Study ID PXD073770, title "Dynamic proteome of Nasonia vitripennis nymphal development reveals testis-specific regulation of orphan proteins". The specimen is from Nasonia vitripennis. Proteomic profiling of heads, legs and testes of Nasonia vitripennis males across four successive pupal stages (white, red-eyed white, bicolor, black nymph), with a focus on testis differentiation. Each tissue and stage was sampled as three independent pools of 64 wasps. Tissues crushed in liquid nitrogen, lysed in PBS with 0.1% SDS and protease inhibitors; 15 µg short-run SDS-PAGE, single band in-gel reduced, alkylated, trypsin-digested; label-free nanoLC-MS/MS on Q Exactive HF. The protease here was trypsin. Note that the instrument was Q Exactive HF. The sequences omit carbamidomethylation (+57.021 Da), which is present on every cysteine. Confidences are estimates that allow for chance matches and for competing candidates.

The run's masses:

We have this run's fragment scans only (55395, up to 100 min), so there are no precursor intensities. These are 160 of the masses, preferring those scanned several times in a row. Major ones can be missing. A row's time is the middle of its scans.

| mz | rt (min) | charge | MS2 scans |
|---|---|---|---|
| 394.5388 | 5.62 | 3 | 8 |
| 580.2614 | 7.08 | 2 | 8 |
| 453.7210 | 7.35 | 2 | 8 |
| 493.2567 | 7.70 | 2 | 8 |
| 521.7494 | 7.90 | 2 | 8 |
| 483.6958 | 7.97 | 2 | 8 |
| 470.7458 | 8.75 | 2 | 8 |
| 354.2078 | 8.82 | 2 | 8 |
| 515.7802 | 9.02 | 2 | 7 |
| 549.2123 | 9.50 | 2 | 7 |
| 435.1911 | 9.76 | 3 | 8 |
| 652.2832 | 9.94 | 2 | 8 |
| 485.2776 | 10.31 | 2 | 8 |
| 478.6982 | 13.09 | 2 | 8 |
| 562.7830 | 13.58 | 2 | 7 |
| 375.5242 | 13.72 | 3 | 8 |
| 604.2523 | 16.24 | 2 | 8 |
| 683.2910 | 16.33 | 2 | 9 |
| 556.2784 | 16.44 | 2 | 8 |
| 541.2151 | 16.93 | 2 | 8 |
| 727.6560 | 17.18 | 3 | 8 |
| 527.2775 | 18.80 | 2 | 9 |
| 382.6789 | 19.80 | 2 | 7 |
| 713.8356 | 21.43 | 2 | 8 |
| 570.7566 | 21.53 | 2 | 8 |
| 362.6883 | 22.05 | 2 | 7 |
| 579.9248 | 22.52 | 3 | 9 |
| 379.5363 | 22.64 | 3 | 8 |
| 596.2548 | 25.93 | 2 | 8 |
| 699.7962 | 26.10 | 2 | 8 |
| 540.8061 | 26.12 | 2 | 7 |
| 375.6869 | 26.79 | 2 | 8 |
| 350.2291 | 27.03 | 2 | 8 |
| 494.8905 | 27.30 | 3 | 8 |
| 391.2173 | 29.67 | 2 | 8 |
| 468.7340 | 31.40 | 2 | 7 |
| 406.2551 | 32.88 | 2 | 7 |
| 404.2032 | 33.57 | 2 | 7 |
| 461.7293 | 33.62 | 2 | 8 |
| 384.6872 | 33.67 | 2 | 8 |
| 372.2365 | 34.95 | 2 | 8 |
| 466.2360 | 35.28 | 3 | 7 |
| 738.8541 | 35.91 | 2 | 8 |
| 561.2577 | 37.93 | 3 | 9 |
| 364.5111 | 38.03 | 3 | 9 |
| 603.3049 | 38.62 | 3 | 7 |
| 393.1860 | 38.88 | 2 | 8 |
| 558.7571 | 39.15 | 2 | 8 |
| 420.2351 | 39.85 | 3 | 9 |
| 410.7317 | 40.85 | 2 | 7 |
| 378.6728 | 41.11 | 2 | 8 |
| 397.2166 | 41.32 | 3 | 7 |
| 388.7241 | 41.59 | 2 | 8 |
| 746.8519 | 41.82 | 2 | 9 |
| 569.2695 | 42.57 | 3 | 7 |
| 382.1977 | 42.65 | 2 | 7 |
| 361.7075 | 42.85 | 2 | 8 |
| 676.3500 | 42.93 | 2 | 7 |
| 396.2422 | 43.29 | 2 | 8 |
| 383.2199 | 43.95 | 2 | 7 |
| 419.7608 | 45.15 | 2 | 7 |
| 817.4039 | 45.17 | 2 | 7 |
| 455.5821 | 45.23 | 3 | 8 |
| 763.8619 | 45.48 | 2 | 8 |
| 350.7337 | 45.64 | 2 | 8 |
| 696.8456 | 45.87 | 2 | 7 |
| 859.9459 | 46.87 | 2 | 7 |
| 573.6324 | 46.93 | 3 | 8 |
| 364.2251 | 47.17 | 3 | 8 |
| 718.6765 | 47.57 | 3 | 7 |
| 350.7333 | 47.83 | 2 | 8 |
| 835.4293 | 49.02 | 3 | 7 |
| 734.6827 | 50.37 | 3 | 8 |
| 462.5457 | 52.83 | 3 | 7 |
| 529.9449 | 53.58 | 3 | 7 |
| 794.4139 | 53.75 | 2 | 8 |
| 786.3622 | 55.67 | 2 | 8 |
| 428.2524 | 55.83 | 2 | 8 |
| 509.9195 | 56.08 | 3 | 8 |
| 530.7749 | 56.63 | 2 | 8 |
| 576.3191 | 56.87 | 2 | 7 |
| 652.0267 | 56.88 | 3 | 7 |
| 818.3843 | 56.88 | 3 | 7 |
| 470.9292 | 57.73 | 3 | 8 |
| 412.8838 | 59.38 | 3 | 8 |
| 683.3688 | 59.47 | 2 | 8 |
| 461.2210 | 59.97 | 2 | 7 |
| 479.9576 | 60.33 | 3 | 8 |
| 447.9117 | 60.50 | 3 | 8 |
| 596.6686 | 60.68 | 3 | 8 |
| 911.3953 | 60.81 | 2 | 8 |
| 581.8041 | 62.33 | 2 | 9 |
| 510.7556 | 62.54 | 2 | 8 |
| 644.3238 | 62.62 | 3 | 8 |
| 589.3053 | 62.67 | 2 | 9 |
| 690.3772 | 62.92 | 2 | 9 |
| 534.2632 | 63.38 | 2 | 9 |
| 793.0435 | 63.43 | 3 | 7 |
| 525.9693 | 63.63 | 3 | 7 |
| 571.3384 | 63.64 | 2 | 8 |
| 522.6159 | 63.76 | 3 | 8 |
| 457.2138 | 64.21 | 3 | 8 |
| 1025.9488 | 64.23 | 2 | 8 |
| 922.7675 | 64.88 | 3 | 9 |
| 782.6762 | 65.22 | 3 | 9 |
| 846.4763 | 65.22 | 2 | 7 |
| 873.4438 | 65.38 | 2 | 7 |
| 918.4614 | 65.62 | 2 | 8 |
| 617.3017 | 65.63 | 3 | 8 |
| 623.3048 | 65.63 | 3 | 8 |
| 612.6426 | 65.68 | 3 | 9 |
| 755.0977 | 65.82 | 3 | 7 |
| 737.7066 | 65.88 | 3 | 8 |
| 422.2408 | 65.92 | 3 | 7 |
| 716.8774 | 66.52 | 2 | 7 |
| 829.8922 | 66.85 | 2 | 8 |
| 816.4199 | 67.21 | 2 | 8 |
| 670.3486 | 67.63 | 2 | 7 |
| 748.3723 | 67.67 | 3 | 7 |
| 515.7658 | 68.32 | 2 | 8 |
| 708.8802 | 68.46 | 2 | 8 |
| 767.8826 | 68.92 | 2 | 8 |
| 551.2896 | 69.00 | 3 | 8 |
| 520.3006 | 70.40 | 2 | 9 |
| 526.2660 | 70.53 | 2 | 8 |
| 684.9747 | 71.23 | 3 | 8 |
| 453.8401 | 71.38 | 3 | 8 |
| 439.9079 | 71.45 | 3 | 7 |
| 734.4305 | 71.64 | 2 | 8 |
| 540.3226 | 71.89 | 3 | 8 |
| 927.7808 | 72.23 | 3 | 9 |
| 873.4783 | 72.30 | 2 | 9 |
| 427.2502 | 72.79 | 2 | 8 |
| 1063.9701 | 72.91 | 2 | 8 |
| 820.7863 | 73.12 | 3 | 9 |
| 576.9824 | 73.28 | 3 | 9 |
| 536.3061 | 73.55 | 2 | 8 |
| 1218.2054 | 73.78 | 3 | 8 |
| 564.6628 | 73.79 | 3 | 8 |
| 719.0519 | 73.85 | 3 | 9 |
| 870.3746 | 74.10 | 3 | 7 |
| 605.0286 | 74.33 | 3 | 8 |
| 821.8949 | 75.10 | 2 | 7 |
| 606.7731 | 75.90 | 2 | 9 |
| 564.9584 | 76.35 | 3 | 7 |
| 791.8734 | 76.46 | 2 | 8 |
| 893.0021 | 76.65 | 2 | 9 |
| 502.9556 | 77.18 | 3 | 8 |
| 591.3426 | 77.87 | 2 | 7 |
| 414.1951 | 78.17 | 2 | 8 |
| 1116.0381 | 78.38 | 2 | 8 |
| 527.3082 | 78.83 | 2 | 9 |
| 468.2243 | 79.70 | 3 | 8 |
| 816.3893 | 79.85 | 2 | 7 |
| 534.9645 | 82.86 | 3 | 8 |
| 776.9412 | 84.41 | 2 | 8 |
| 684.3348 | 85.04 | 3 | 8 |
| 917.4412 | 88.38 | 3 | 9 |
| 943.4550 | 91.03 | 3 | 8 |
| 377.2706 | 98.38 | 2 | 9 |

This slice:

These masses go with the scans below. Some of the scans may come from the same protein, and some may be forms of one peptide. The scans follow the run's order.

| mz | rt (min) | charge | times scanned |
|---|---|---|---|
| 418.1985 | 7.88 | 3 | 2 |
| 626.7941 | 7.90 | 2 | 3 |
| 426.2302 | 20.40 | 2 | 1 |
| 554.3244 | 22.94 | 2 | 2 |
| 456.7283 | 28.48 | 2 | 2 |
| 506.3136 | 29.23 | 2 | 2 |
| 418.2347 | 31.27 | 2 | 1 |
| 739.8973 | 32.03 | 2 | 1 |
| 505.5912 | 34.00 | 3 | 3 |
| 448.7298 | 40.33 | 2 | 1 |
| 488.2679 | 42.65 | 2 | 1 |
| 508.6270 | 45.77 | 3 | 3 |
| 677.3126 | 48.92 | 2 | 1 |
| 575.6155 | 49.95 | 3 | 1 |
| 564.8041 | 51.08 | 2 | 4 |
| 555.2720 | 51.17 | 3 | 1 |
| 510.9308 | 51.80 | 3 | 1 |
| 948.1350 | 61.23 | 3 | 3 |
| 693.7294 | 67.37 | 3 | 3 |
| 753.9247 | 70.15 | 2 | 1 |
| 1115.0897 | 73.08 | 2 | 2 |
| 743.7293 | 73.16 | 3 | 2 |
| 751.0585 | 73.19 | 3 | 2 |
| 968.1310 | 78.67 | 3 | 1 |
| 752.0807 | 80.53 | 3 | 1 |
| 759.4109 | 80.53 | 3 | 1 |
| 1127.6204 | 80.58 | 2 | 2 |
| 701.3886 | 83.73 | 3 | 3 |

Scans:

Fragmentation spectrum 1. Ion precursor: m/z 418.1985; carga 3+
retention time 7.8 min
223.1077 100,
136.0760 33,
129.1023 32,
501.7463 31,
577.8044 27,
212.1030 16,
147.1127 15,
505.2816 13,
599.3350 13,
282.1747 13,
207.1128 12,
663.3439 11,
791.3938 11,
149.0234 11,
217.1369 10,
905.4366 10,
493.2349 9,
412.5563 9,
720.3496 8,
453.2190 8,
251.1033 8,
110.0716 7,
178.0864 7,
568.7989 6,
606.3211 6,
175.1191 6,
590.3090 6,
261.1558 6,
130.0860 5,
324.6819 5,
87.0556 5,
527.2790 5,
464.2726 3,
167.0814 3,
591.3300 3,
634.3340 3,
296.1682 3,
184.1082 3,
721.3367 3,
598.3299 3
Candidate: SYPNASKDENK - 0.99
Explained peaks:
223.1077,a(2)
136.0760,imm. Y
129.1023,y(1)-H2O
501.7463,y(9)^2
212.1030,int PN
147.1127,y(1)
791.3938,y(7)
905.4366,y(8)
493.2349,y(9)-NH3^2
720.3496,y(6)
453.2190,y(8)^2
251.1033,b(2)
261.1558,y(2)
130.0860,y(1)-NH3
87.0556,imm. N
184.1082,int PN-CO

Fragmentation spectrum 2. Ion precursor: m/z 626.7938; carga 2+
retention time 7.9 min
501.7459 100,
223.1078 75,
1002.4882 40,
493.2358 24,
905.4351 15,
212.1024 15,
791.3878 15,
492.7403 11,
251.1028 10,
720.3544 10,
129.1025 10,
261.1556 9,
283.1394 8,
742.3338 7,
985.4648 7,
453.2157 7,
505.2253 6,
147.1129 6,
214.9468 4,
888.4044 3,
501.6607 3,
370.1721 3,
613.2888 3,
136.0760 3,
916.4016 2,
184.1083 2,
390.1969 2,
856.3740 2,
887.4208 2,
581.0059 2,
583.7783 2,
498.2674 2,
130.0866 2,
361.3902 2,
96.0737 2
Same neutral mass as scan 1, in a different charge state and at about the same time. Shared peaks include scan 1's b(2), y(1), y(2), y(6), y(7), y(8), y(8)^2 and y(9)^2.
Candidate: SYPNASKDENK - 0.99
Explained peaks:
501.7459,y(9)^2
223.1078,a(2)
1002.4882,y(9)
493.2358,y(9)-NH3^2
905.4351,y(8)
212.1024,int PN
791.3878,y(7)
492.7403,y(9)-H2O^2
251.1028,b(2)
720.3544,y(6)
129.1025,y(1)-H2O
261.1556,y(2)
283.1394,int PNA
985.4648,y(9)-NH3
453.2157,y(8)^2
505.2253,y(4)
147.1129,y(1)
888.4044,y(8)-NH3
370.1721,int PNAS
136.0760,imm. Y
184.1083,int PN-CO
390.1969,y(3)
887.4208,y(8)-H2O
498.2674,int PNASK
130.0866,y(1)-NH3

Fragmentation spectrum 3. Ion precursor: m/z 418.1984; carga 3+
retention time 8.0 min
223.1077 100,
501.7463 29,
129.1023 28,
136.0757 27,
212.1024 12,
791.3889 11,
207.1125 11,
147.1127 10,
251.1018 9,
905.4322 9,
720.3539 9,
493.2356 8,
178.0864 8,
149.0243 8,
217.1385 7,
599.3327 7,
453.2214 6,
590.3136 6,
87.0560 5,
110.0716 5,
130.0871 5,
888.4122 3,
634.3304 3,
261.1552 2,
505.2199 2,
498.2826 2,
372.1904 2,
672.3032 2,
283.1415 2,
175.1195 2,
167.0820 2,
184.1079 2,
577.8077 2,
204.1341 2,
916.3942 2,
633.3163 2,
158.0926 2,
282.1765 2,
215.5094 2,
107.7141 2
The same precursor as scan 1 and at about the same time. Recurring here: that scan's b(2), y(1), y(2), y(6), y(7), y(8), y(8)^2 and y(9)^2.
Candidate: SYPNASKDENK - 0.99
Explained peaks:
223.1077,a(2)
501.7463,y(9)^2
129.1023,y(1)-H2O
136.0757,imm. Y
212.1024,int PN
791.3889,y(7)
147.1127,y(1)
251.1018,b(2)
905.4322,y(8)
720.3539,y(6)
493.2356,y(9)-NH3^2
453.2214,y(8)^2
87.0560,imm. N
130.0871,y(1)-NH3
888.4122,y(8)-NH3
261.1552,y(2)
505.2199,y(4)
372.1904,y(3)-H2O
283.1415,int PNA
184.1079,int PN-CO
633.3163,y(5)

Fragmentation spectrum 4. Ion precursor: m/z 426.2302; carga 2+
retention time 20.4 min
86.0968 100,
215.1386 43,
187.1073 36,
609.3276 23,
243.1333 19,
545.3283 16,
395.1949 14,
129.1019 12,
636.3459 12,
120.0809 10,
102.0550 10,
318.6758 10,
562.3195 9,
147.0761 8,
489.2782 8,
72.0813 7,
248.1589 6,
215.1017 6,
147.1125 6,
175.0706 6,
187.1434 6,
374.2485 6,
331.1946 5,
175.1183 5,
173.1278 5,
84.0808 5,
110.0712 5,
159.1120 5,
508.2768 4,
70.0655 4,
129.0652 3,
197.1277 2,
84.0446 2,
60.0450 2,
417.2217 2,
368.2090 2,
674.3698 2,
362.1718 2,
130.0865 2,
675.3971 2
Candidate: LETIM[Oxidation]TK - 0.99
Explained peaks:
86.0968,imm. L/I
215.1386,a(2)
609.3276,y(5)
243.1333,b(2)
545.3283,y(5)-CH4SO
395.1949,y(3)
129.1019,y(1)-H2O
102.0550,imm. E
248.1589,y(2)
147.1125,y(1)
331.1946,y(3)-CH4SO
84.0808,imm. K-NH3
508.2768,y(4)
84.0446,imm. E-H2O
417.2217,precursor-H2O^2
674.3698,y(6)-CH4SO
362.1718,int TIM[Oxidation]
130.0865,y(1)-NH3

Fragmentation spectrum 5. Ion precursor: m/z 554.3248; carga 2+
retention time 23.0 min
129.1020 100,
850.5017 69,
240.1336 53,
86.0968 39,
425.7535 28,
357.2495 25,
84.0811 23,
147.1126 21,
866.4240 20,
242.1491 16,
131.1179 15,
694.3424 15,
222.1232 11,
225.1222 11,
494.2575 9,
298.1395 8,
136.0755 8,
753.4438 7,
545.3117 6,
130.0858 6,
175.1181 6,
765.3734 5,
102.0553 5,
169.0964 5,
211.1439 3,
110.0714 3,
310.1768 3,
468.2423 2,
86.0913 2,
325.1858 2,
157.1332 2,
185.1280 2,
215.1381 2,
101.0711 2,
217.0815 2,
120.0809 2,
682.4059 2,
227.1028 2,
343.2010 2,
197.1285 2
Candidate: no confident match

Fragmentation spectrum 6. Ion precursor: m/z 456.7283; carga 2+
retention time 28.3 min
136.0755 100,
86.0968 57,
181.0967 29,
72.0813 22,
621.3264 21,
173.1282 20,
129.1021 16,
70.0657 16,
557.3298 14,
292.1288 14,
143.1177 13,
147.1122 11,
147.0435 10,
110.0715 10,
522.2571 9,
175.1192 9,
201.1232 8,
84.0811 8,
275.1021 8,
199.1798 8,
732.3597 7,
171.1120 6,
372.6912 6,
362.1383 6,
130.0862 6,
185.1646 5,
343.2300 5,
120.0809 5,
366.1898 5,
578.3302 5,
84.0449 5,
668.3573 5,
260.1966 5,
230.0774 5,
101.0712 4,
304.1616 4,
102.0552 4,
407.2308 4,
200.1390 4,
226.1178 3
Candidate: YQVDM[Oxidation]IK - 0.99
Explained peaks:
136.0755,imm. Y
86.0968,imm. L/I
72.0813,imm. V
621.3264,y(5)
129.1021,y(1)-H2O
557.3298,y(5)-CH4SO
292.1288,b(2)
147.1122,y(1)
522.2571,y(4)
84.0811,imm. K-NH3
275.1021,b(2)-NH3
732.3597,y(6)-NH3
362.1383,int VDM[Oxidation]
130.0862,y(1)-NH3
343.2300,y(3)-CH4SO
366.1898,y(6)-H2O^2
84.0449,imm. Q-NH3
260.1966,y(2)
101.0712,imm. Q
407.2308,y(3)

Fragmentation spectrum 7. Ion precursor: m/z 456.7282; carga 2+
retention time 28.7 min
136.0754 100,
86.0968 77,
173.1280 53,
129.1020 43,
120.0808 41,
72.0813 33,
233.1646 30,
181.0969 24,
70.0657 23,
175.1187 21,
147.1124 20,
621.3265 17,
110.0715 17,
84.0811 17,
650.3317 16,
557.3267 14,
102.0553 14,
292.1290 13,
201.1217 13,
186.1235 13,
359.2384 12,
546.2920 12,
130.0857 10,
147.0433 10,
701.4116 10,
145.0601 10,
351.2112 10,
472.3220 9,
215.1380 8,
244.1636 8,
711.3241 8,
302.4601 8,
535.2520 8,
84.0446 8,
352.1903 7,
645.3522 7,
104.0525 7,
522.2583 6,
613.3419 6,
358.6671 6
Same precursor as scan 6 and at about the same time. Recurring here: scan 6's b(2), y(1), y(4) and y(5).
Candidate: YQVDM[Oxidation]IK - 0.98
Explained peaks:
136.0754,imm. Y
86.0968,imm. L/I
129.1020,y(1)-H2O
72.0813,imm. V
147.1124,y(1)
621.3265,y(5)
84.0811,imm. K-NH3
557.3267,y(5)-CH4SO
292.1290,b(2)
130.0857,y(1)-NH3
84.0446,imm. Q-NH3
104.0525,imm. M
522.2583,y(4)

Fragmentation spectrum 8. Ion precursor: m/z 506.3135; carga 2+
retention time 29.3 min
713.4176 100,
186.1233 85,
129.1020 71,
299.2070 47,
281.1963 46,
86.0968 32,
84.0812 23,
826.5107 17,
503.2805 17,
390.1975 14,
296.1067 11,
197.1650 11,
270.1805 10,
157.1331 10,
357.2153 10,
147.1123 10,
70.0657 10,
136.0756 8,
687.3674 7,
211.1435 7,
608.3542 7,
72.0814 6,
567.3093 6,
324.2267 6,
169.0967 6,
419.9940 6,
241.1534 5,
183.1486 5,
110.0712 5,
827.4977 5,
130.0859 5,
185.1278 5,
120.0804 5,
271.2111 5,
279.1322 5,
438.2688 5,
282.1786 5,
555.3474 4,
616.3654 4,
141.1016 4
Candidate: GKLPIINEK - 0.99
Explained peaks:
713.4176,y(6)
186.1233,b(2)
129.1020,y(1)-H2O
299.2070,b(3)
281.1963,b(3)-H2O
86.0968,imm. L/I
84.0812,imm. K-NH3
503.2805,y(4)
390.1975,y(3)
357.2153,y(6)^2
147.1123,y(1)
70.0657,imm. P
211.1435,int LP
567.3093,int PIINE
324.2267,int LPI
169.0967,b(2)-NH3
183.1486,int LP-CO
130.0859,y(1)-NH3
271.2111,a(3)
438.2688,int PIIN
282.1786,b(3)-NH3
616.3654,y(5)

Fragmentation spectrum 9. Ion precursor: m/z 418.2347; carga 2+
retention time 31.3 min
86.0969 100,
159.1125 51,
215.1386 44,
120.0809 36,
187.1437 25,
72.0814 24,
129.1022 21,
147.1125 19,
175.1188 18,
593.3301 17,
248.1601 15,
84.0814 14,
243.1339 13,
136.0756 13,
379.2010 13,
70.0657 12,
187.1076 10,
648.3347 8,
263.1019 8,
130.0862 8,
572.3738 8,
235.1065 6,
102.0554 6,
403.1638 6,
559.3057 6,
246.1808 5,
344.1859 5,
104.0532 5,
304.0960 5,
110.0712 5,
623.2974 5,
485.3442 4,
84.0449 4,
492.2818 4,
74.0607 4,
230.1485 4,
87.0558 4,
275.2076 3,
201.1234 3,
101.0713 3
Against scan 4, the neutral mass is about 15.99 Da lighter. The peaks in common include that scan's b(2), y(1) and y(2). Moved by the same mass: scan 4's y(3) to 379.2010, y(4) to 492.2818, y(5) to 593.3301.
Candidate: LETIMTK - 0.99
Explained peaks:
86.0969,imm. L/I
215.1386,a(2)
129.1022,y(1)-H2O
147.1125,y(1)
593.3301,y(5)
248.1601,y(2)
84.0814,imm. K-NH3
243.1339,b(2)
379.2010,y(3)
130.0862,y(1)-NH3
102.0554,imm. E
344.1859,b(3)
104.0532,imm. M
84.0449,imm. E-H2O
492.2818,y(4)
74.0607,imm. T
230.1485,y(2)-H2O

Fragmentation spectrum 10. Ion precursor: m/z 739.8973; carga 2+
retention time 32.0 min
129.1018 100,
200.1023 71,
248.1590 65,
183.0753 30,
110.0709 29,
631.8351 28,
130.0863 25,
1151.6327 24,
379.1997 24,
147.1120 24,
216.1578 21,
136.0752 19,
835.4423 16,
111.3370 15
Against scan 9, the neutral mass is about 643.33 Da heavier. Shared peaks include that scan's y(1), y(2) and y(3).
Candidate: AQQSTKLETIMTK - 0.90
Explained peaks:
129.1018,y(1)-H2O
200.1023,b(2)
248.1590,y(2)
183.0753,b(2)-NH3
631.8351,y(11)-NH3^2
130.0863,y(1)-NH3
1151.6327,y(10)
379.1997,y(3)
147.1120,y(1)

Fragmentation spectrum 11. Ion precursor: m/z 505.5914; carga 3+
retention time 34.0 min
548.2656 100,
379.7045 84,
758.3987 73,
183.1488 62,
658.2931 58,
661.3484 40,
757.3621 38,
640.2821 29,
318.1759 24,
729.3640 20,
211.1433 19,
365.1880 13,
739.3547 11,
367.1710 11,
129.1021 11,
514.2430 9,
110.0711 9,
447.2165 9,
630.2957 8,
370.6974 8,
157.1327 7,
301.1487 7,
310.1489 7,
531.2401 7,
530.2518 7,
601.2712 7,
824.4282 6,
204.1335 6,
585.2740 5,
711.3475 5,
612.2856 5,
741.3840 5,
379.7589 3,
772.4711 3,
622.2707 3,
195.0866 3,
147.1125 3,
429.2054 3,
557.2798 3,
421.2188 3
Candidate: ATHGFSGVPITENGK - 0.99
Explained peaks:
548.2656,y(5)
379.7045,y(7)^2
758.3987,y(7)
183.1488,int PI-CO
658.2931,b(7)
661.3484,y(6)
757.3621,b(8)
640.2821,b(7)-H2O
318.1759,y(3)
729.3640,a(8)
211.1433,int PI
739.3547,b(8)-H2O
367.1710,b(4)
129.1021,y(1)-H2O
514.2430,b(5)
110.0711,imm. H
447.2165,y(4)
630.2957,a(7)
370.6974,y(7)-H2O^2
301.1487,y(3)-NH3
310.1489,b(3)
531.2401,y(5)-NH3
530.2518,y(5)-H2O
601.2712,b(6)
204.1335,y(2)
195.0866,int HG
147.1125,y(1)
429.2054,y(4)-H2O

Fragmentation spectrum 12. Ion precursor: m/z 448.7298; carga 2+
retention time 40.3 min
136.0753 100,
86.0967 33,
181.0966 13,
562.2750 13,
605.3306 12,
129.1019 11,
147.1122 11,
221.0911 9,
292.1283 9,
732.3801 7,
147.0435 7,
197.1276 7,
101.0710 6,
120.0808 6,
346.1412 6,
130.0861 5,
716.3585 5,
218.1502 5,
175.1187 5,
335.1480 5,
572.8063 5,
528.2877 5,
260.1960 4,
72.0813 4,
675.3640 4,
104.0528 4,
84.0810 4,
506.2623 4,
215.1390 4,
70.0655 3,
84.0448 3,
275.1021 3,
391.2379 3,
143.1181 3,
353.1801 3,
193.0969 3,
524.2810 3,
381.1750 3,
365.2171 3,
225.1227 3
Against scan 7, the neutral mass is about 16.00 Da lighter. Recurring here: that scan's b(2) and y(1). Moved by the same mass: that scan's y(4) to 506.2623, y(5) to 605.3306.
Candidate: YQVDMIK - 0.99
Explained peaks:
136.0753,imm. Y
86.0967,imm. L/I
605.3306,y(5)
129.1019,y(1)-H2O
147.1122,y(1)
292.1283,b(2)
101.0710,imm. Q
346.1412,int VDM
130.0861,y(1)-NH3
716.3585,y(6)-NH3
260.1960,y(2)
72.0813,imm. V
104.0528,imm. M
84.0810,imm. K-NH3
506.2623,y(4)
84.0448,imm. Q-NH3
275.1021,b(2)-NH3
391.2379,y(3)

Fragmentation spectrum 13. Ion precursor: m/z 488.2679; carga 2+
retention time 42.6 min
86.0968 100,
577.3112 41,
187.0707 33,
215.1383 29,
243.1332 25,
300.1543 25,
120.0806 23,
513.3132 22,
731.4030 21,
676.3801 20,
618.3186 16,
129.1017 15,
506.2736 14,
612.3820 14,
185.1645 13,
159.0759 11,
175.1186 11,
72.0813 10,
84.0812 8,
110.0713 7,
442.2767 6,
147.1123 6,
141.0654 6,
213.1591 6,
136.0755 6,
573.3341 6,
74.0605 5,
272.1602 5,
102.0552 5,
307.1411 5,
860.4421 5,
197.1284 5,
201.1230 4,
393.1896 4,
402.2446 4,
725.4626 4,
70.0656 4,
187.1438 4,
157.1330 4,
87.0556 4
Candidate: GELVALM[Oxidation]AR - 0.99
Explained peaks:
86.0968,imm. L/I
577.3112,y(5)
187.0707,b(2)
300.1543,b(3)
513.3132,y(5)-CH4SO
676.3801,y(6)
506.2736,y(4)
612.3820,y(6)-CH4SO
185.1645,int LV-CO
159.0759,a(2)
175.1186,y(1)
72.0813,imm. V
442.2767,y(4)-CH4SO
213.1591,int LV
272.1602,a(3)
102.0552,imm. E
393.1896,y(3)
725.4626,y(7)-CH4SO
Probably mixed in: IEISELNR, 2+, precursor 487.27. Ions: b(2) 243.1332, y(3) 402.2446, y(5) 618.3186, y(6) 731.4030, y(7) 860.4421

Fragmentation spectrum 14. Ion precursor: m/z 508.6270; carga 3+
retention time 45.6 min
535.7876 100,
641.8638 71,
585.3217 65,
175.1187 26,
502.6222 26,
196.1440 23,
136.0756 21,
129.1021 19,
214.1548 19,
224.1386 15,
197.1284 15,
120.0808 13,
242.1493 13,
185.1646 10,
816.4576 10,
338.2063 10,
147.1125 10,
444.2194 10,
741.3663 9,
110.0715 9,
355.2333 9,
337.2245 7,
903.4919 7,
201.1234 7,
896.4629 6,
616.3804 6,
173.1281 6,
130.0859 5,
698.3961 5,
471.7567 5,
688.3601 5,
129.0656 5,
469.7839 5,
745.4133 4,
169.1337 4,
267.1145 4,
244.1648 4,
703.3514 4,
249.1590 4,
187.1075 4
Candidate: QLLVGAAIGTRPGDR - 0.99
Explained peaks:
535.7876,y(11)^2
641.8638,y(13)^2
585.3217,y(12)^2
175.1187,y(1)
502.6222,precursor-H2O^3
214.1548,a(2)
224.1386,b(2)-H2O
242.1493,b(2)
338.2063,b(3)-NH3
444.2194,y(4)
741.3663,y(7)-NH3
355.2333,b(3)
337.2245,b(3)-H2O
471.7567,y(9)^2
129.0656,int GA

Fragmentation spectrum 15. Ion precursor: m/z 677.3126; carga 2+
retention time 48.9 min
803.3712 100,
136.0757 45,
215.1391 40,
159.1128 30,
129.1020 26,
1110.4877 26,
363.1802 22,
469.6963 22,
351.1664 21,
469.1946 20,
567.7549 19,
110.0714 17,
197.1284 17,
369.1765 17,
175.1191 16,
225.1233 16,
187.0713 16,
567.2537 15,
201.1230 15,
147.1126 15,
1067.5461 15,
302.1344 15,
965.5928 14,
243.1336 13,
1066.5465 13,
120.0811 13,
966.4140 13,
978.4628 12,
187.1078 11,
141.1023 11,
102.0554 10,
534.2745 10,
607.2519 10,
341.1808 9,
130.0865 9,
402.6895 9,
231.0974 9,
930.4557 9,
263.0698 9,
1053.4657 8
Candidate: ELGSYPVEDGMR with an M+1 precursor - 0.90
Explained peaks:
803.3712,y(7)
136.0757,imm. Y
215.1391,a(2)
1110.4877,y(10)
363.1802,y(3)
197.1284,int PV
369.1765,b(4)-H2O
175.1191,y(1)
225.1233,b(2)-H2O
243.1336,b(2)
102.0554,a(1)
607.2519,y(5)
1053.4657,y(9)

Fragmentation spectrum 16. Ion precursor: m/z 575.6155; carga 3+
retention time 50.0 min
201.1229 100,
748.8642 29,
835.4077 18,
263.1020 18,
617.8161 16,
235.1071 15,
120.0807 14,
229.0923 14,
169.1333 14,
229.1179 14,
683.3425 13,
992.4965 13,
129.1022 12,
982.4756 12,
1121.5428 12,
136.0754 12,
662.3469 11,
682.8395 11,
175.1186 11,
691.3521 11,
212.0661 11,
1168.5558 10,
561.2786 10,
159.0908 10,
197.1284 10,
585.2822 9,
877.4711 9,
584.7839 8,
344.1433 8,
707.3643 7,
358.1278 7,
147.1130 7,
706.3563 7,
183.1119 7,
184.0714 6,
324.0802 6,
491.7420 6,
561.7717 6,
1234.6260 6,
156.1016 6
Candidate: DIDFLEDSKAQQSTK - 0.99
Explained peaks:
201.1229,a(2)
748.8642,y(13)^2
263.1020,int DF
617.8161,y(11)^2
235.1071,int DF-CO
120.0807,imm. F
229.1179,b(2)
683.3425,y(12)-NH3^2+i
992.4965,y(9)
129.1022,y(1)-H2O
1121.5428,y(10)
662.3469,y(6)
682.8395,y(12)-NH3^2
691.3521,y(12)^2
561.2786,y(10)^2
877.4711,y(8)
344.1433,b(3)
147.1130,y(1)
1234.6260,y(11)

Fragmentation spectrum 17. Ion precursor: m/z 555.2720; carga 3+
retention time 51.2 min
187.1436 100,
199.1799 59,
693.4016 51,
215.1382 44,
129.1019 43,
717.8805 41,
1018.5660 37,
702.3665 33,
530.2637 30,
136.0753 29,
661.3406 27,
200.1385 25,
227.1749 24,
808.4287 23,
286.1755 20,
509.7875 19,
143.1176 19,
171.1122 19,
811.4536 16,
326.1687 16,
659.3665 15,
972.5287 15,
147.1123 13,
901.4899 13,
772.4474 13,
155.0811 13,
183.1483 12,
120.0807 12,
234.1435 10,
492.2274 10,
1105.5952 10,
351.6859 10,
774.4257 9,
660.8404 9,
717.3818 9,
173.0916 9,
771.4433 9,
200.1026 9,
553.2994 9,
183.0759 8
Candidate: EAEEFDKLPIEESK - 0.90
Explained peaks:
129.1019,y(1)-H2O
702.3665,y(6)
147.1123,y(1)
120.0807,imm. F
234.1435,y(2)
492.2274,y(4)
351.6859,y(6)^2
173.0916,a(2)
183.0759,b(2)-H2O
Probably mixed in: TLAVATSPIDPAQHLK, 3+, precursor 554.65. Ions: b(2) 215.1382, b(3) 286.1755, y(6) 693.4016, y(7) 808.4287, y(9) 1018.5660, y(10) 1105.5952

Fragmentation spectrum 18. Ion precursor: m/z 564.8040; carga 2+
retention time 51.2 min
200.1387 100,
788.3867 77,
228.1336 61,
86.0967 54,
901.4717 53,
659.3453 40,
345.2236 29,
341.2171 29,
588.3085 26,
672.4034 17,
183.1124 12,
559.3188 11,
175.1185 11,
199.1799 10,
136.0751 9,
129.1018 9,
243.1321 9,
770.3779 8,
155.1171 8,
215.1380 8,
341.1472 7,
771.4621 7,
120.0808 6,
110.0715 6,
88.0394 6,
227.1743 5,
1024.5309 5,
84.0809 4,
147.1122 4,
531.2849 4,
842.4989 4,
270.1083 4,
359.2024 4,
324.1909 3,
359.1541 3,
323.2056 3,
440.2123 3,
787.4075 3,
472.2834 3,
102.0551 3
Candidate: NLIEAGADGLR - 0.99
Explained peaks:
200.1387,a(2)
788.3867,y(8)
228.1336,b(2)
86.0967,imm. L/I
901.4717,y(9)
659.3453,y(7)
345.2236,y(3)
341.2171,b(3)
588.3085,y(6)
175.1185,y(1)
199.1799,int LI-CO
243.1321,int IE
770.3779,y(8)-H2O
215.1380,int IE-CO
88.0394,imm. D
227.1743,int LI
531.2849,y(5)
324.1909,b(3)-NH3
323.2056,b(3)-H2O
102.0551,imm. E
Probably mixed in: ESAAVLSLPSR, 2+, precursor 565.31. Ions: b(4) 359.1541, y(3) 359.2024, y(4) 472.2834, y(5) 559.3188, y(6) 672.4034

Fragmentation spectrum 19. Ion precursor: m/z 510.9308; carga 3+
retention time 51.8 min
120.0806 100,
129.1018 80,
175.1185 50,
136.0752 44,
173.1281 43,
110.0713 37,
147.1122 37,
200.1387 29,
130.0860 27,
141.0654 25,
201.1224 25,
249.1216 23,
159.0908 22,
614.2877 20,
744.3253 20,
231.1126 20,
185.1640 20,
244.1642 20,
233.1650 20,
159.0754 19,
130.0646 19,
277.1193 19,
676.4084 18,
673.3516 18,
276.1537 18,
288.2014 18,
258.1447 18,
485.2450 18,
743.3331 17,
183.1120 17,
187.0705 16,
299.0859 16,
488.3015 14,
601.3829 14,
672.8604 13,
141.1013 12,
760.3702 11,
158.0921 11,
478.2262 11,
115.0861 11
Candidate: ADGQDKEWLLVEK - 0.99
Explained peaks:
129.1018,y(1)-H2O
147.1122,y(1)
130.0860,y(1)-NH3
159.0908,imm. W
744.3253,b(7)
159.0754,a(2)
276.1537,y(2)
258.1447,y(2)-H2O
187.0705,b(2)
488.3015,y(4)
601.3829,y(5)
672.8604,y(11)^2

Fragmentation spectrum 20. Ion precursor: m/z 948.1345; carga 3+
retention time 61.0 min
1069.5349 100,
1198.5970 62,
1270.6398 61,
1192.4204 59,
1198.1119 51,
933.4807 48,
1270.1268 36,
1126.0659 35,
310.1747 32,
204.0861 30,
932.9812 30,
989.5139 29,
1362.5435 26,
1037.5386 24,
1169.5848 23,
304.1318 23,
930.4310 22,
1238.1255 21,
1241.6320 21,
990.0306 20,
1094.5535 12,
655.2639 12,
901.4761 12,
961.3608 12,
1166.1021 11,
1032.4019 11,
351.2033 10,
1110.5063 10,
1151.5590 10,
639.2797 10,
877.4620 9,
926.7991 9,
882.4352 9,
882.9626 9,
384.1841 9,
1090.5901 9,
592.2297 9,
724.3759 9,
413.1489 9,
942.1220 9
Candidate: VGM[Oxidation]GSGSICITQEVM[Oxidation]AVGRPQATAVYK - 0.90
Explained peaks:
1069.5349,y(19)^2
1198.1119,y(22)^2
933.4807,y(17)^2+i
1270.1268,y(24)^2
1126.0659,y(20)^2
310.1747,y(2)
932.9812,y(17)^2
989.5139,y(18)^2
1037.5386,y(19)-CH4SO^2
1169.5848,y(21)^2
304.1318,b(3)
1238.1255,y(24)-CH4SO^2
1241.6320,y(23)^2
1166.1021,y(22)-CH4SO^2
877.4620,y(8)
926.7991,precursor-CH4SO^3
882.4352,y(16)^2
384.1841,b(5)-CH4SO
1090.5901,y(10)
592.2297,b(7)
942.1220,precursor-H2O^3

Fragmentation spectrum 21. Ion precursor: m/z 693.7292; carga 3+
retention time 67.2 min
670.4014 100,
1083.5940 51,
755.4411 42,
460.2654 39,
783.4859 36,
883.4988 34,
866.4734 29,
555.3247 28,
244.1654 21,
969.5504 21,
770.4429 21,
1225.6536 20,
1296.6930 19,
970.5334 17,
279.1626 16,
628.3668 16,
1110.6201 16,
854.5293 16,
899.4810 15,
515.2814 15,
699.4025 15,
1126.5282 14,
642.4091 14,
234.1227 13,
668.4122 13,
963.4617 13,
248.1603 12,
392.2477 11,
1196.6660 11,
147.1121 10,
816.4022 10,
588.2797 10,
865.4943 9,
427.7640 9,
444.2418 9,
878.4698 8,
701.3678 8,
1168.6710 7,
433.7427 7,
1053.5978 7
Candidate: RFGVPIIADGGIQSIGHITK - 0.99
Explained peaks:
670.4014,b(6)
1083.5940,b(11)
755.4411,y(7)
460.2654,b(4)
783.4859,b(7)
883.4988,y(8)
866.4734,y(8)-NH3
555.3247,y(5)
969.5504,b(9)
1225.6536,y(12)
1296.6930,y(13)
279.1626,b(5)^2
1110.6201,y(11)
854.5293,b(8)
642.4091,a(6)
668.4122,y(6)
248.1603,y(2)
392.2477,b(7)^2
1196.6660,b(12)
147.1121,y(1)
865.4943,y(8)-H2O
427.7640,b(8)^2
433.7427,y(8)-NH3^2
1053.5978,y(10)
Probably mixed in: EKEPAEELDAAEAALAAEPK, 3+, precursor 694.68. Ions: y(2) 244.1654, y(4) 444.2418, y(5) 515.2814, y(6) 628.3668, y(7) 699.4025, y(8) 770.4429, y(9) 899.4810

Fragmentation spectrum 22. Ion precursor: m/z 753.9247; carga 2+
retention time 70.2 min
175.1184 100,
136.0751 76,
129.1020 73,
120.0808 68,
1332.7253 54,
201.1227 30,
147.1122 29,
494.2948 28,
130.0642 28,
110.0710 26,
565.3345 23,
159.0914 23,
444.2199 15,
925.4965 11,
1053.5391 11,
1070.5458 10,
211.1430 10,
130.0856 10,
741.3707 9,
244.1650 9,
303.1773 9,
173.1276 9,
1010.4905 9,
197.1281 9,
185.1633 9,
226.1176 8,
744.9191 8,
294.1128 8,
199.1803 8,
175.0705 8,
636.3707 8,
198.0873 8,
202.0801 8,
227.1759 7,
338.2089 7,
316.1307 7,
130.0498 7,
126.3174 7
Compared with scan 14, the neutral mass is about 17.02 Da lighter. Shared peaks include scan 14's y(1) and y(4). Shifted by that mass: that scan's b(3) to 338.2089.
Candidate: [Gln->pyro-Glu]-QLLVGAAIGTRPGDR - 0.90
Explained peaks:
175.1184,y(1)
1332.7253,b(14)
494.2948,b(5)
565.3345,b(6)
444.2199,y(4)
1053.5391,y(11)-NH3
741.3707,y(7)-NH3
197.1281,a(2)
744.9191,precursor-H2O^2
636.3707,b(7)
338.2089,b(3)

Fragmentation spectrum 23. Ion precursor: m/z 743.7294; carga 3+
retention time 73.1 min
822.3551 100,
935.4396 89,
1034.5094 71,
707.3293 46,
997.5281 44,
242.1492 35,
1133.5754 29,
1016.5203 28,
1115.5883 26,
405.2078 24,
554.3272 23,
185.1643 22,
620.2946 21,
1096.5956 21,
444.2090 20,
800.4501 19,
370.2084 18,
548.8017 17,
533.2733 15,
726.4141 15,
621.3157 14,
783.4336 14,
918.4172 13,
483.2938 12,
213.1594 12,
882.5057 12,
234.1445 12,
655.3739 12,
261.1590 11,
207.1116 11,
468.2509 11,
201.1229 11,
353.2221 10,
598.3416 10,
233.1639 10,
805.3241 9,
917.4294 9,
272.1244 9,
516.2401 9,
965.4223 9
Candidate: LQQLATAGVDVVVLDSSQGNSK - 0.99
Explained peaks:
822.3551,y(8)
935.4396,y(9)
1034.5094,y(10)
707.3293,y(7)
997.5281,b(10)
242.1492,b(2)
1133.5754,y(11)
405.2078,y(4)
554.3272,b(5)
185.1643,int VL-CO
620.2946,y(6)
1096.5956,b(11)
370.2084,b(3)
726.4141,b(7)
783.4336,b(8)
918.4172,y(9)-NH3
483.2938,b(4)
213.1594,int VL
882.5057,b(9)
234.1445,y(2)
655.3739,b(6)
805.3241,y(8)-NH3
917.4294,y(9)-H2O
272.1244,int GVD
516.2401,y(5)-NH3

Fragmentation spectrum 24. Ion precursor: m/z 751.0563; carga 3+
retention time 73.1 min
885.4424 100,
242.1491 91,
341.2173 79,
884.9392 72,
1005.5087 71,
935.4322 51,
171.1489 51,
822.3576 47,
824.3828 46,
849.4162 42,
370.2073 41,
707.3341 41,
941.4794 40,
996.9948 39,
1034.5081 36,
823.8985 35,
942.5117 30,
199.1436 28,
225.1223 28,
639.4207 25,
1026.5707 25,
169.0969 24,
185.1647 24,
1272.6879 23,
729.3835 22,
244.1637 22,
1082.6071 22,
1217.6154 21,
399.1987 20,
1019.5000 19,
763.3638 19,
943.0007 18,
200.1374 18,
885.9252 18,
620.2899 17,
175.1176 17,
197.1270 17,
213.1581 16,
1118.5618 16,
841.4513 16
Relative to scan 23, the neutral mass is about 21.98 Da heavier. The peaks in common include scan 23's b(2), b(3), y(6), y(7), y(8), y(9) and y(10). Shifted by that mass: scan 23's b(10) to 1019.5000, b(11) to 1118.5618.
Candidate: LQQLATAGVDVVVLDSSQGNSK and a sodium ion in place of a proton (+21.982 Da), position not fixed by the fragments - 0.90
Explained peaks:
885.4424,y(18)^2+i
242.1491,b(2)
884.9392,y(18)^2
1005.5087,y(20)^2
935.4322,y(9)
171.1489,int VV-CO
822.3576,y(8)
849.4162,y(17)^2
370.2073,b(3)
707.3341,y(7)
941.4794,y(19)^2
996.9948,y(20)-NH3^2
1034.5081,y(10)
199.1436,int VV
225.1223,b(2)-NH3
185.1647,int VL-CO
1019.5000,b(10)
763.3638,y(15)^2
620.2899,y(6)
213.1581,int VL
1118.5618,b(11)

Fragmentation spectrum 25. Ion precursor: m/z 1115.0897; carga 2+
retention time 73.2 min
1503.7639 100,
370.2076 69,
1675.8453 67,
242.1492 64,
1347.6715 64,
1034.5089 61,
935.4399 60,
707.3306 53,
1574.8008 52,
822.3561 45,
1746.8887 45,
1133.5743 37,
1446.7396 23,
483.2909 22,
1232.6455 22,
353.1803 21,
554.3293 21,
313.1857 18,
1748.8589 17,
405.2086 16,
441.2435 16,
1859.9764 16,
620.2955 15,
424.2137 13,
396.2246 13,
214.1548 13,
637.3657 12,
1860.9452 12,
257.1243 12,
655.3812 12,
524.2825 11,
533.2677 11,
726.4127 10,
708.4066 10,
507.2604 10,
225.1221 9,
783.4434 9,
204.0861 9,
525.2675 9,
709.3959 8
The same neutral mass as scan 23, at another charge and at about the same time. The peaks in common include scan 23's b(7), y(4), y(6), y(7), y(8), y(9), y(10) and y(11).
Candidate: LQQLATAGVDVVVLDSSQGNSK - 0.99
Explained peaks:
1503.7639,y(15)
370.2076,b(3)
1675.8453,y(17)
242.1492,b(2)
1347.6715,y(13)
1034.5089,y(10)
935.4399,y(9)
707.3306,y(7)
1574.8008,y(16)
822.3561,y(8)
1746.8887,y(18)
1133.5743,y(11)
1446.7396,y(14)
483.2909,b(4)
1232.6455,y(12)
353.1803,b(3)-NH3
554.3293,b(5)
313.1857,int QLA
405.2086,y(4)
441.2435,int QQLA
1859.9764,y(19)
620.2955,y(6)
214.1548,a(2)
637.3657,b(6)-H2O
257.1243,int QQ
655.3812,b(6)
533.2677,y(5)
726.4127,b(7)
708.4066,b(7)-H2O
225.1221,b(2)-NH3

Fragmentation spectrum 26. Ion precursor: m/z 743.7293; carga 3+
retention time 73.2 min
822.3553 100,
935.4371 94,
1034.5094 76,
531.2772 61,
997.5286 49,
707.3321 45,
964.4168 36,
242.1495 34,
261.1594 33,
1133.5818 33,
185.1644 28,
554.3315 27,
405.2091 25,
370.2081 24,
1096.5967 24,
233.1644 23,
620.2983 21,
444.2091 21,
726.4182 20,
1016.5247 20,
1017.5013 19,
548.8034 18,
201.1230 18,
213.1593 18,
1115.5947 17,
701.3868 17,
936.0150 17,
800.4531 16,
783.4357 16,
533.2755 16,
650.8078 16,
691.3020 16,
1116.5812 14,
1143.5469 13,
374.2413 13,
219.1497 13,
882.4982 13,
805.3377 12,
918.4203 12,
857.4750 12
Same precursor as scan 23 and at about the same time. Shared peaks include scan 23's b(11), y(4), y(6), y(7), y(8), y(9), y(10) and y(11).
Candidate: LQQLATAGVDVVVLDSSQGNSK - 0.99
Explained peaks:
822.3553,y(8)
935.4371,y(9)
1034.5094,y(10)
997.5286,b(10)
707.3321,y(7)
242.1495,b(2)
1133.5818,y(11)
185.1644,int VL-CO
554.3315,b(5)
405.2091,y(4)
370.2081,b(3)
1096.5967,b(11)
620.2983,y(6)
726.4182,b(7)
213.1593,int VL
783.4357,b(8)
882.4982,b(9)
805.3377,y(8)-NH3
918.4203,y(9)-NH3

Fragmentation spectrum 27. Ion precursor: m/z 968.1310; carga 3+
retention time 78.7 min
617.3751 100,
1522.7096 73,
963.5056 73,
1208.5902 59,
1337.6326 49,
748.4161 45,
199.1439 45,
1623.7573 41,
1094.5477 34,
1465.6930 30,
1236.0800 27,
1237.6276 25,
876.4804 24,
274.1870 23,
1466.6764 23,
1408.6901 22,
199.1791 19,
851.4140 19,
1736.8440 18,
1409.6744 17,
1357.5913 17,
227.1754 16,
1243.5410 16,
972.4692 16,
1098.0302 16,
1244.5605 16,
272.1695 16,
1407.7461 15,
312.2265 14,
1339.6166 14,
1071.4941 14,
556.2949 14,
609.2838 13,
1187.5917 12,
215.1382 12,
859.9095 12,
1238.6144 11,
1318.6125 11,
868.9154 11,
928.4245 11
Candidate: LIENDKATFNVADLNGDGYLEGEEFK with an M+1 precursor - 0.50
Explained peaks:
199.1791,a(2)
851.4140,y(7)
1357.5913,y(12)
227.1754,b(2)
1243.5410,y(11)
1071.4941,y(9)
609.2838,y(5)

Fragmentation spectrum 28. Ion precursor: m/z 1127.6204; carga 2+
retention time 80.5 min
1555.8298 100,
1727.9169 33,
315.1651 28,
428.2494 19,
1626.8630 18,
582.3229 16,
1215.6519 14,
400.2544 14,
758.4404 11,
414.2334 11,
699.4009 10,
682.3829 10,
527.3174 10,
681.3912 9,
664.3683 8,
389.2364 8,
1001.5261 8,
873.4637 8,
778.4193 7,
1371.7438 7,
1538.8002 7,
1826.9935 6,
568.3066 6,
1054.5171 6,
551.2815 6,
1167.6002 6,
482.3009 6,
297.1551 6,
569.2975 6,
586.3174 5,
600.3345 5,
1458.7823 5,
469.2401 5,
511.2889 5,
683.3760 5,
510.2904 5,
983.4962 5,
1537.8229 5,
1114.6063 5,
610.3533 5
Candidate: LSNLVTAPSGVTLQDANAILEK - 0.99
Explained peaks:
1555.8298,y(15)
1727.9169,y(17)
315.1651,b(3)
428.2494,b(4)
1626.8630,y(16)
1215.6519,y(11)
400.2544,a(4)
758.4404,y(7)
414.2334,int SNLV
699.4009,b(7)
682.3829,b(7)-NH3
527.3174,b(5)
681.3912,b(7)-H2O
389.2364,y(3)
1001.5261,y(9)
873.4637,y(8)
778.4193,y(15)^2
1371.7438,y(13)
1538.8002,y(15)-NH3
1826.9935,y(18)
297.1551,b(3)-H2O
1458.7823,y(14)
510.2904,b(5)-NH3
1537.8229,y(15)-H2O
1114.6063,y(10)
610.3533,b(6)-H2O

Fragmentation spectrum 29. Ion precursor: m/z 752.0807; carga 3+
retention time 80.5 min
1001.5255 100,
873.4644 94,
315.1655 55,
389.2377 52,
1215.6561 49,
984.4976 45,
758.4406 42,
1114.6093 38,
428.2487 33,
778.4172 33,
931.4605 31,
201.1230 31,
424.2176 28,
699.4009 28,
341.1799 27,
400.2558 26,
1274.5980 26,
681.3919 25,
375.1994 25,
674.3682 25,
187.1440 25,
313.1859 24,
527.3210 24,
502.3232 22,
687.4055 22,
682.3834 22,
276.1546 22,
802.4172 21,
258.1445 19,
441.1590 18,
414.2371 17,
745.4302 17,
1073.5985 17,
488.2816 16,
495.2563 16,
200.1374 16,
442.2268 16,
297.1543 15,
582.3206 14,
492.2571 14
Same neutral mass as scan 28, in a different charge state and at about the same time. Shared peaks include that scan's b(7), y(3), y(7), y(8), y(9), y(10), y(11) and y(15)^2.
Candidate: LSNLVTAPSGVTLQDANAILEK - 0.99
Explained peaks:
1001.5255,y(9)
873.4644,y(8)
315.1655,b(3)
389.2377,y(3)
1215.6561,y(11)
984.4976,y(9)-NH3
758.4406,y(7)
1114.6093,y(10)
428.2487,b(4)
778.4172,y(15)^2
201.1230,b(2)
699.4009,b(7)
341.1799,int PSGV
400.2558,a(4)
681.3919,b(7)-H2O
527.3210,b(5)
502.3232,y(4)
687.4055,y(6)
682.3834,b(7)-NH3
276.1546,y(2)
258.1445,y(2)-H2O
414.2371,int SNLV
442.2268,int PSGVT
297.1543,b(3)-H2O
492.2571,y(9)-H2O^2

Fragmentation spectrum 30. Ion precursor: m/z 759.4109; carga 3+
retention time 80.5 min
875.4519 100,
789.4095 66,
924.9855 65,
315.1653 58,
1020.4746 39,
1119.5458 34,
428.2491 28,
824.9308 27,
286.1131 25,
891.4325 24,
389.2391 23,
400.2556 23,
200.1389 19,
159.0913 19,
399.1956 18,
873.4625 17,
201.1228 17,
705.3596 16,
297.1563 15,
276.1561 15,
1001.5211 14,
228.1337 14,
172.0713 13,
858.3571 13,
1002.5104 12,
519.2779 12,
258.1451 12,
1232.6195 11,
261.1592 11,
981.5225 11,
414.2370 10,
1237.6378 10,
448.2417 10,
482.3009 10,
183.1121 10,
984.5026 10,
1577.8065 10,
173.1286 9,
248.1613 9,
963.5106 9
Candidate: no reliable match

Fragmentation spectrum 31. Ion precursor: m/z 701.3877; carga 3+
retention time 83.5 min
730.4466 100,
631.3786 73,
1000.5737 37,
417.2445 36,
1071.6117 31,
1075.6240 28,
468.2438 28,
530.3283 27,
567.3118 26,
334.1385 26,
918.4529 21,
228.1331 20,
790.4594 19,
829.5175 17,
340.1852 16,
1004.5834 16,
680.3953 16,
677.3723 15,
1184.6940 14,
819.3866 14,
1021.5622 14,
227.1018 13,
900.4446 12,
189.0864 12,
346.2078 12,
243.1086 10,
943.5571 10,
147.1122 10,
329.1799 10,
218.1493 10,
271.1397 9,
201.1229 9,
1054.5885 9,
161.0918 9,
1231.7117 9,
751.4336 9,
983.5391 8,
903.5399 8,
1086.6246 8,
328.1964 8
Candidate: STYPELQVIAGNVVTIAQAK - 0.99
Explained peaks:
730.4466,y(7)
631.3786,y(6)
1000.5737,y(10)
417.2445,y(4)
1071.6117,y(11)
468.2438,int PELQ
530.3283,y(5)
567.3118,int PELQV
334.1385,b(3)-H2O
918.4529,b(8)
228.1331,int QV
829.5175,y(8)
340.1852,int PEL
680.3953,int PELQVI
1184.6940,y(12)
819.3866,b(7)
227.1018,int PE
900.4446,b(8)-H2O
189.0864,b(2)
346.2078,y(3)
243.1086,int AGN
943.5571,y(9)
147.1122,y(1)
329.1799,y(3)-NH3
218.1493,y(2)
271.1397,int GNV
201.1229,y(2)-NH3
1054.5885,y(11)-NH3
161.0918,a(2)
983.5391,y(10)-NH3
328.1964,y(3)-H2O

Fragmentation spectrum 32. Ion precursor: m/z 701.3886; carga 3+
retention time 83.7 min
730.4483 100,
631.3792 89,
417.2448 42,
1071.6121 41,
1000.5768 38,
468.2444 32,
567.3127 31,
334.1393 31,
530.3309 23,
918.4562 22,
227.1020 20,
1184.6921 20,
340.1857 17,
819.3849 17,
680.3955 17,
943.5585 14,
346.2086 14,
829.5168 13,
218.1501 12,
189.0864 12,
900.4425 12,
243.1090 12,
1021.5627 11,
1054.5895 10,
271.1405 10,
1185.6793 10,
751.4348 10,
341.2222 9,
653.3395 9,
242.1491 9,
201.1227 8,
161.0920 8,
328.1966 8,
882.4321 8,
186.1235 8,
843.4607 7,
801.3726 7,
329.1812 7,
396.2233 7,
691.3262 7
Same precursor as scan 31 and at about the same time. The peaks in common include that scan's y(5), y(6), y(7), y(8), y(9), y(10), y(11) and y(12).
Candidate: STYPELQVIAGNVVTIAQAK - 0.99
Explained peaks:
730.4483,y(7)
631.3792,y(6)
417.2448,y(4)
1071.6121,y(11)
1000.5768,y(10)
468.2444,int PELQ
567.3127,int PELQV
334.1393,b(3)-H2O
530.3309,y(5)
918.4562,b(8)
227.1020,int PE
1184.6921,y(12)
340.1857,int PEL
819.3849,b(7)
680.3955,int PELQVI
943.5585,y(9)
346.2086,y(3)
829.5168,y(8)
218.1501,y(2)
189.0864,b(2)
900.4425,b(8)-H2O
243.1090,int AGN
1054.5895,y(11)-NH3
271.1405,int GNV
242.1491,int LQ
201.1227,y(2)-NH3
161.0920,a(2)
328.1966,y(3)-H2O
801.3726,b(7)-H2O
329.1812,y(3)-NH3
691.3262,b(6)

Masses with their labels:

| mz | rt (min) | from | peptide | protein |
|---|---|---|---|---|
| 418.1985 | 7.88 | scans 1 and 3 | SYPNASKDENK | Inosine-5'-monophosphate dehydrogenase (A0A7M7T9R4) |
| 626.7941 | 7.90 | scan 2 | SYPNASKDENK | Inosine-5'-monophosphate dehydrogenase (A0A7M7T9R4) |
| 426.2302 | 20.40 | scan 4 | LETIM[Oxidation]TK | Inosine-5'-monophosphate dehydrogenase (A0A7M7T9R4) |
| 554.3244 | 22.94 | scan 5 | unlabelled | - |
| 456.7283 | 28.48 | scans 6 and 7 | YQVDM[Oxidation]IK | Inosine-5'-monophosphate dehydrogenase (A0A7M7T9R4) |
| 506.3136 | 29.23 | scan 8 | GKLPIINEK | Inosine-5'-monophosphate dehydrogenase (A0A7M7T9R4) |
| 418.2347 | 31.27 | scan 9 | LETIMTK | Inosine-5'-monophosphate dehydrogenase (A0A7M7T9R4) |
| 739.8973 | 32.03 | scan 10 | AQQSTKLETIMTK | Inosine-5'-monophosphate dehydrogenase (A0A7M7T9R4) |
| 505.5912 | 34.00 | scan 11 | ATHGFSGVPITENGK | Inosine-5'-monophosphate dehydrogenase (A0A7M7T9R4) |
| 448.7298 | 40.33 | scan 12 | YQVDMIK | Inosine-5'-monophosphate dehydrogenase (A0A7M7T9R4) |
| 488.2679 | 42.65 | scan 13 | GELVALM[Oxidation]AR | Inosine-5'-monophosphate dehydrogenase (A0A7M7T9R4) |
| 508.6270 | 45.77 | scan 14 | QLLVGAAIGTRPGDR | Inosine-5'-monophosphate dehydrogenase (A0A7M7T9R4) |
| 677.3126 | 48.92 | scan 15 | ELGSYPVEDGMR with an M+1 precursor | CAP-Gly domain-containing protein (A0A7M7GDJ0) |
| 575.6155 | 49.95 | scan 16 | DIDFLEDSKAQQSTK | Inosine-5'-monophosphate dehydrogenase (A0A7M7T9R4) |
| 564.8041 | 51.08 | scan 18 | NLIEAGADGLR | Inosine-5'-monophosphate dehydrogenase (A0A7M7T9R4) |
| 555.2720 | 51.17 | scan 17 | EAEEFDKLPIEESK | Reticulocalbin-3 (A0A7M7G4Z8) |
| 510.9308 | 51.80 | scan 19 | ADGQDKEWLLVEK | Reticulocalbin-3 (A0A7M7G4Z8) |
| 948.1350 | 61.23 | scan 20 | VGM[Oxidation]GSGSICITQEVM[Oxidation]AVGRPQATAVYK | Inosine-5'-monophosphate dehydrogenase (A0A7M7T9R4) |
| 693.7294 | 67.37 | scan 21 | RFGVPIIADGGIQSIGHITK | Inosine-5'-monophosphate dehydrogenase (A0A7M7T9R4) |
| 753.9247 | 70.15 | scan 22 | [Gln->pyro-Glu]-QLLVGAAIGTRPGDR | Inosine-5'-monophosphate dehydrogenase (A0A7M7T9R4) |
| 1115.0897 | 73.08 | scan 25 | LQQLATAGVDVVVLDSSQGNSK | Inosine-5'-monophosphate dehydrogenase (A0A7M7T9R4) |
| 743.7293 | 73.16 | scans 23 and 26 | LQQLATAGVDVVVLDSSQGNSK | Inosine-5'-monophosphate dehydrogenase (A0A7M7T9R4) |
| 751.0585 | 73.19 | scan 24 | LQQLATAGVDVVVLDSSQGNSK and a sodium ion in place of a proton (+21.982 Da), position not fixed by the fragments | Inosine-5'-monophosphate dehydrogenase (A0A7M7T9R4) |
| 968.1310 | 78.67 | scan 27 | LIENDKATFNVADLNGDGYLEGEEFK with an M+1 precursor (uncertain) | Reticulocalbin-3 (A0A7M7G4Z8), if the peptide is right |
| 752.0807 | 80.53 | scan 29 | LSNLVTAPSGVTLQDANAILEK | Inosine-5'-monophosphate dehydrogenase (A0A7M7T9R4) |
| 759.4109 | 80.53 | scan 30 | unlabelled | - |
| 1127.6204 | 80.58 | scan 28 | LSNLVTAPSGVTLQDANAILEK | Inosine-5'-monophosphate dehydrogenase (A0A7M7T9R4) |
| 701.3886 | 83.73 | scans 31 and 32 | STYPELQVIAGNVVTIAQAK | Inosine-5'-monophosphate dehydrogenase (A0A7M7T9R4) |

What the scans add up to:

- Scans 1, 2, 3, 4, 6, 7, 8, 9, 10, 11, 12, 13, 14, 16, 18, 20, 21, 22, 23, 24, 25, 26, 28, 29, 31 and 32: 15 peptides of Inosine-5'-monophosphate dehydrogenase (A0A7M7T9R4). These scans cover residues 139-153, 166-209, 213-230, 238-263, 266-294, 298-355 and 362-381 of its 524 residues.
- Scans 17 and 19: 2 peptides of Reticulocalbin-3 (100119859, A0A7M7G4Z8). These scans cover residues 78-91 and 234-246 of its 331 residues. Scan 27 may belong here too.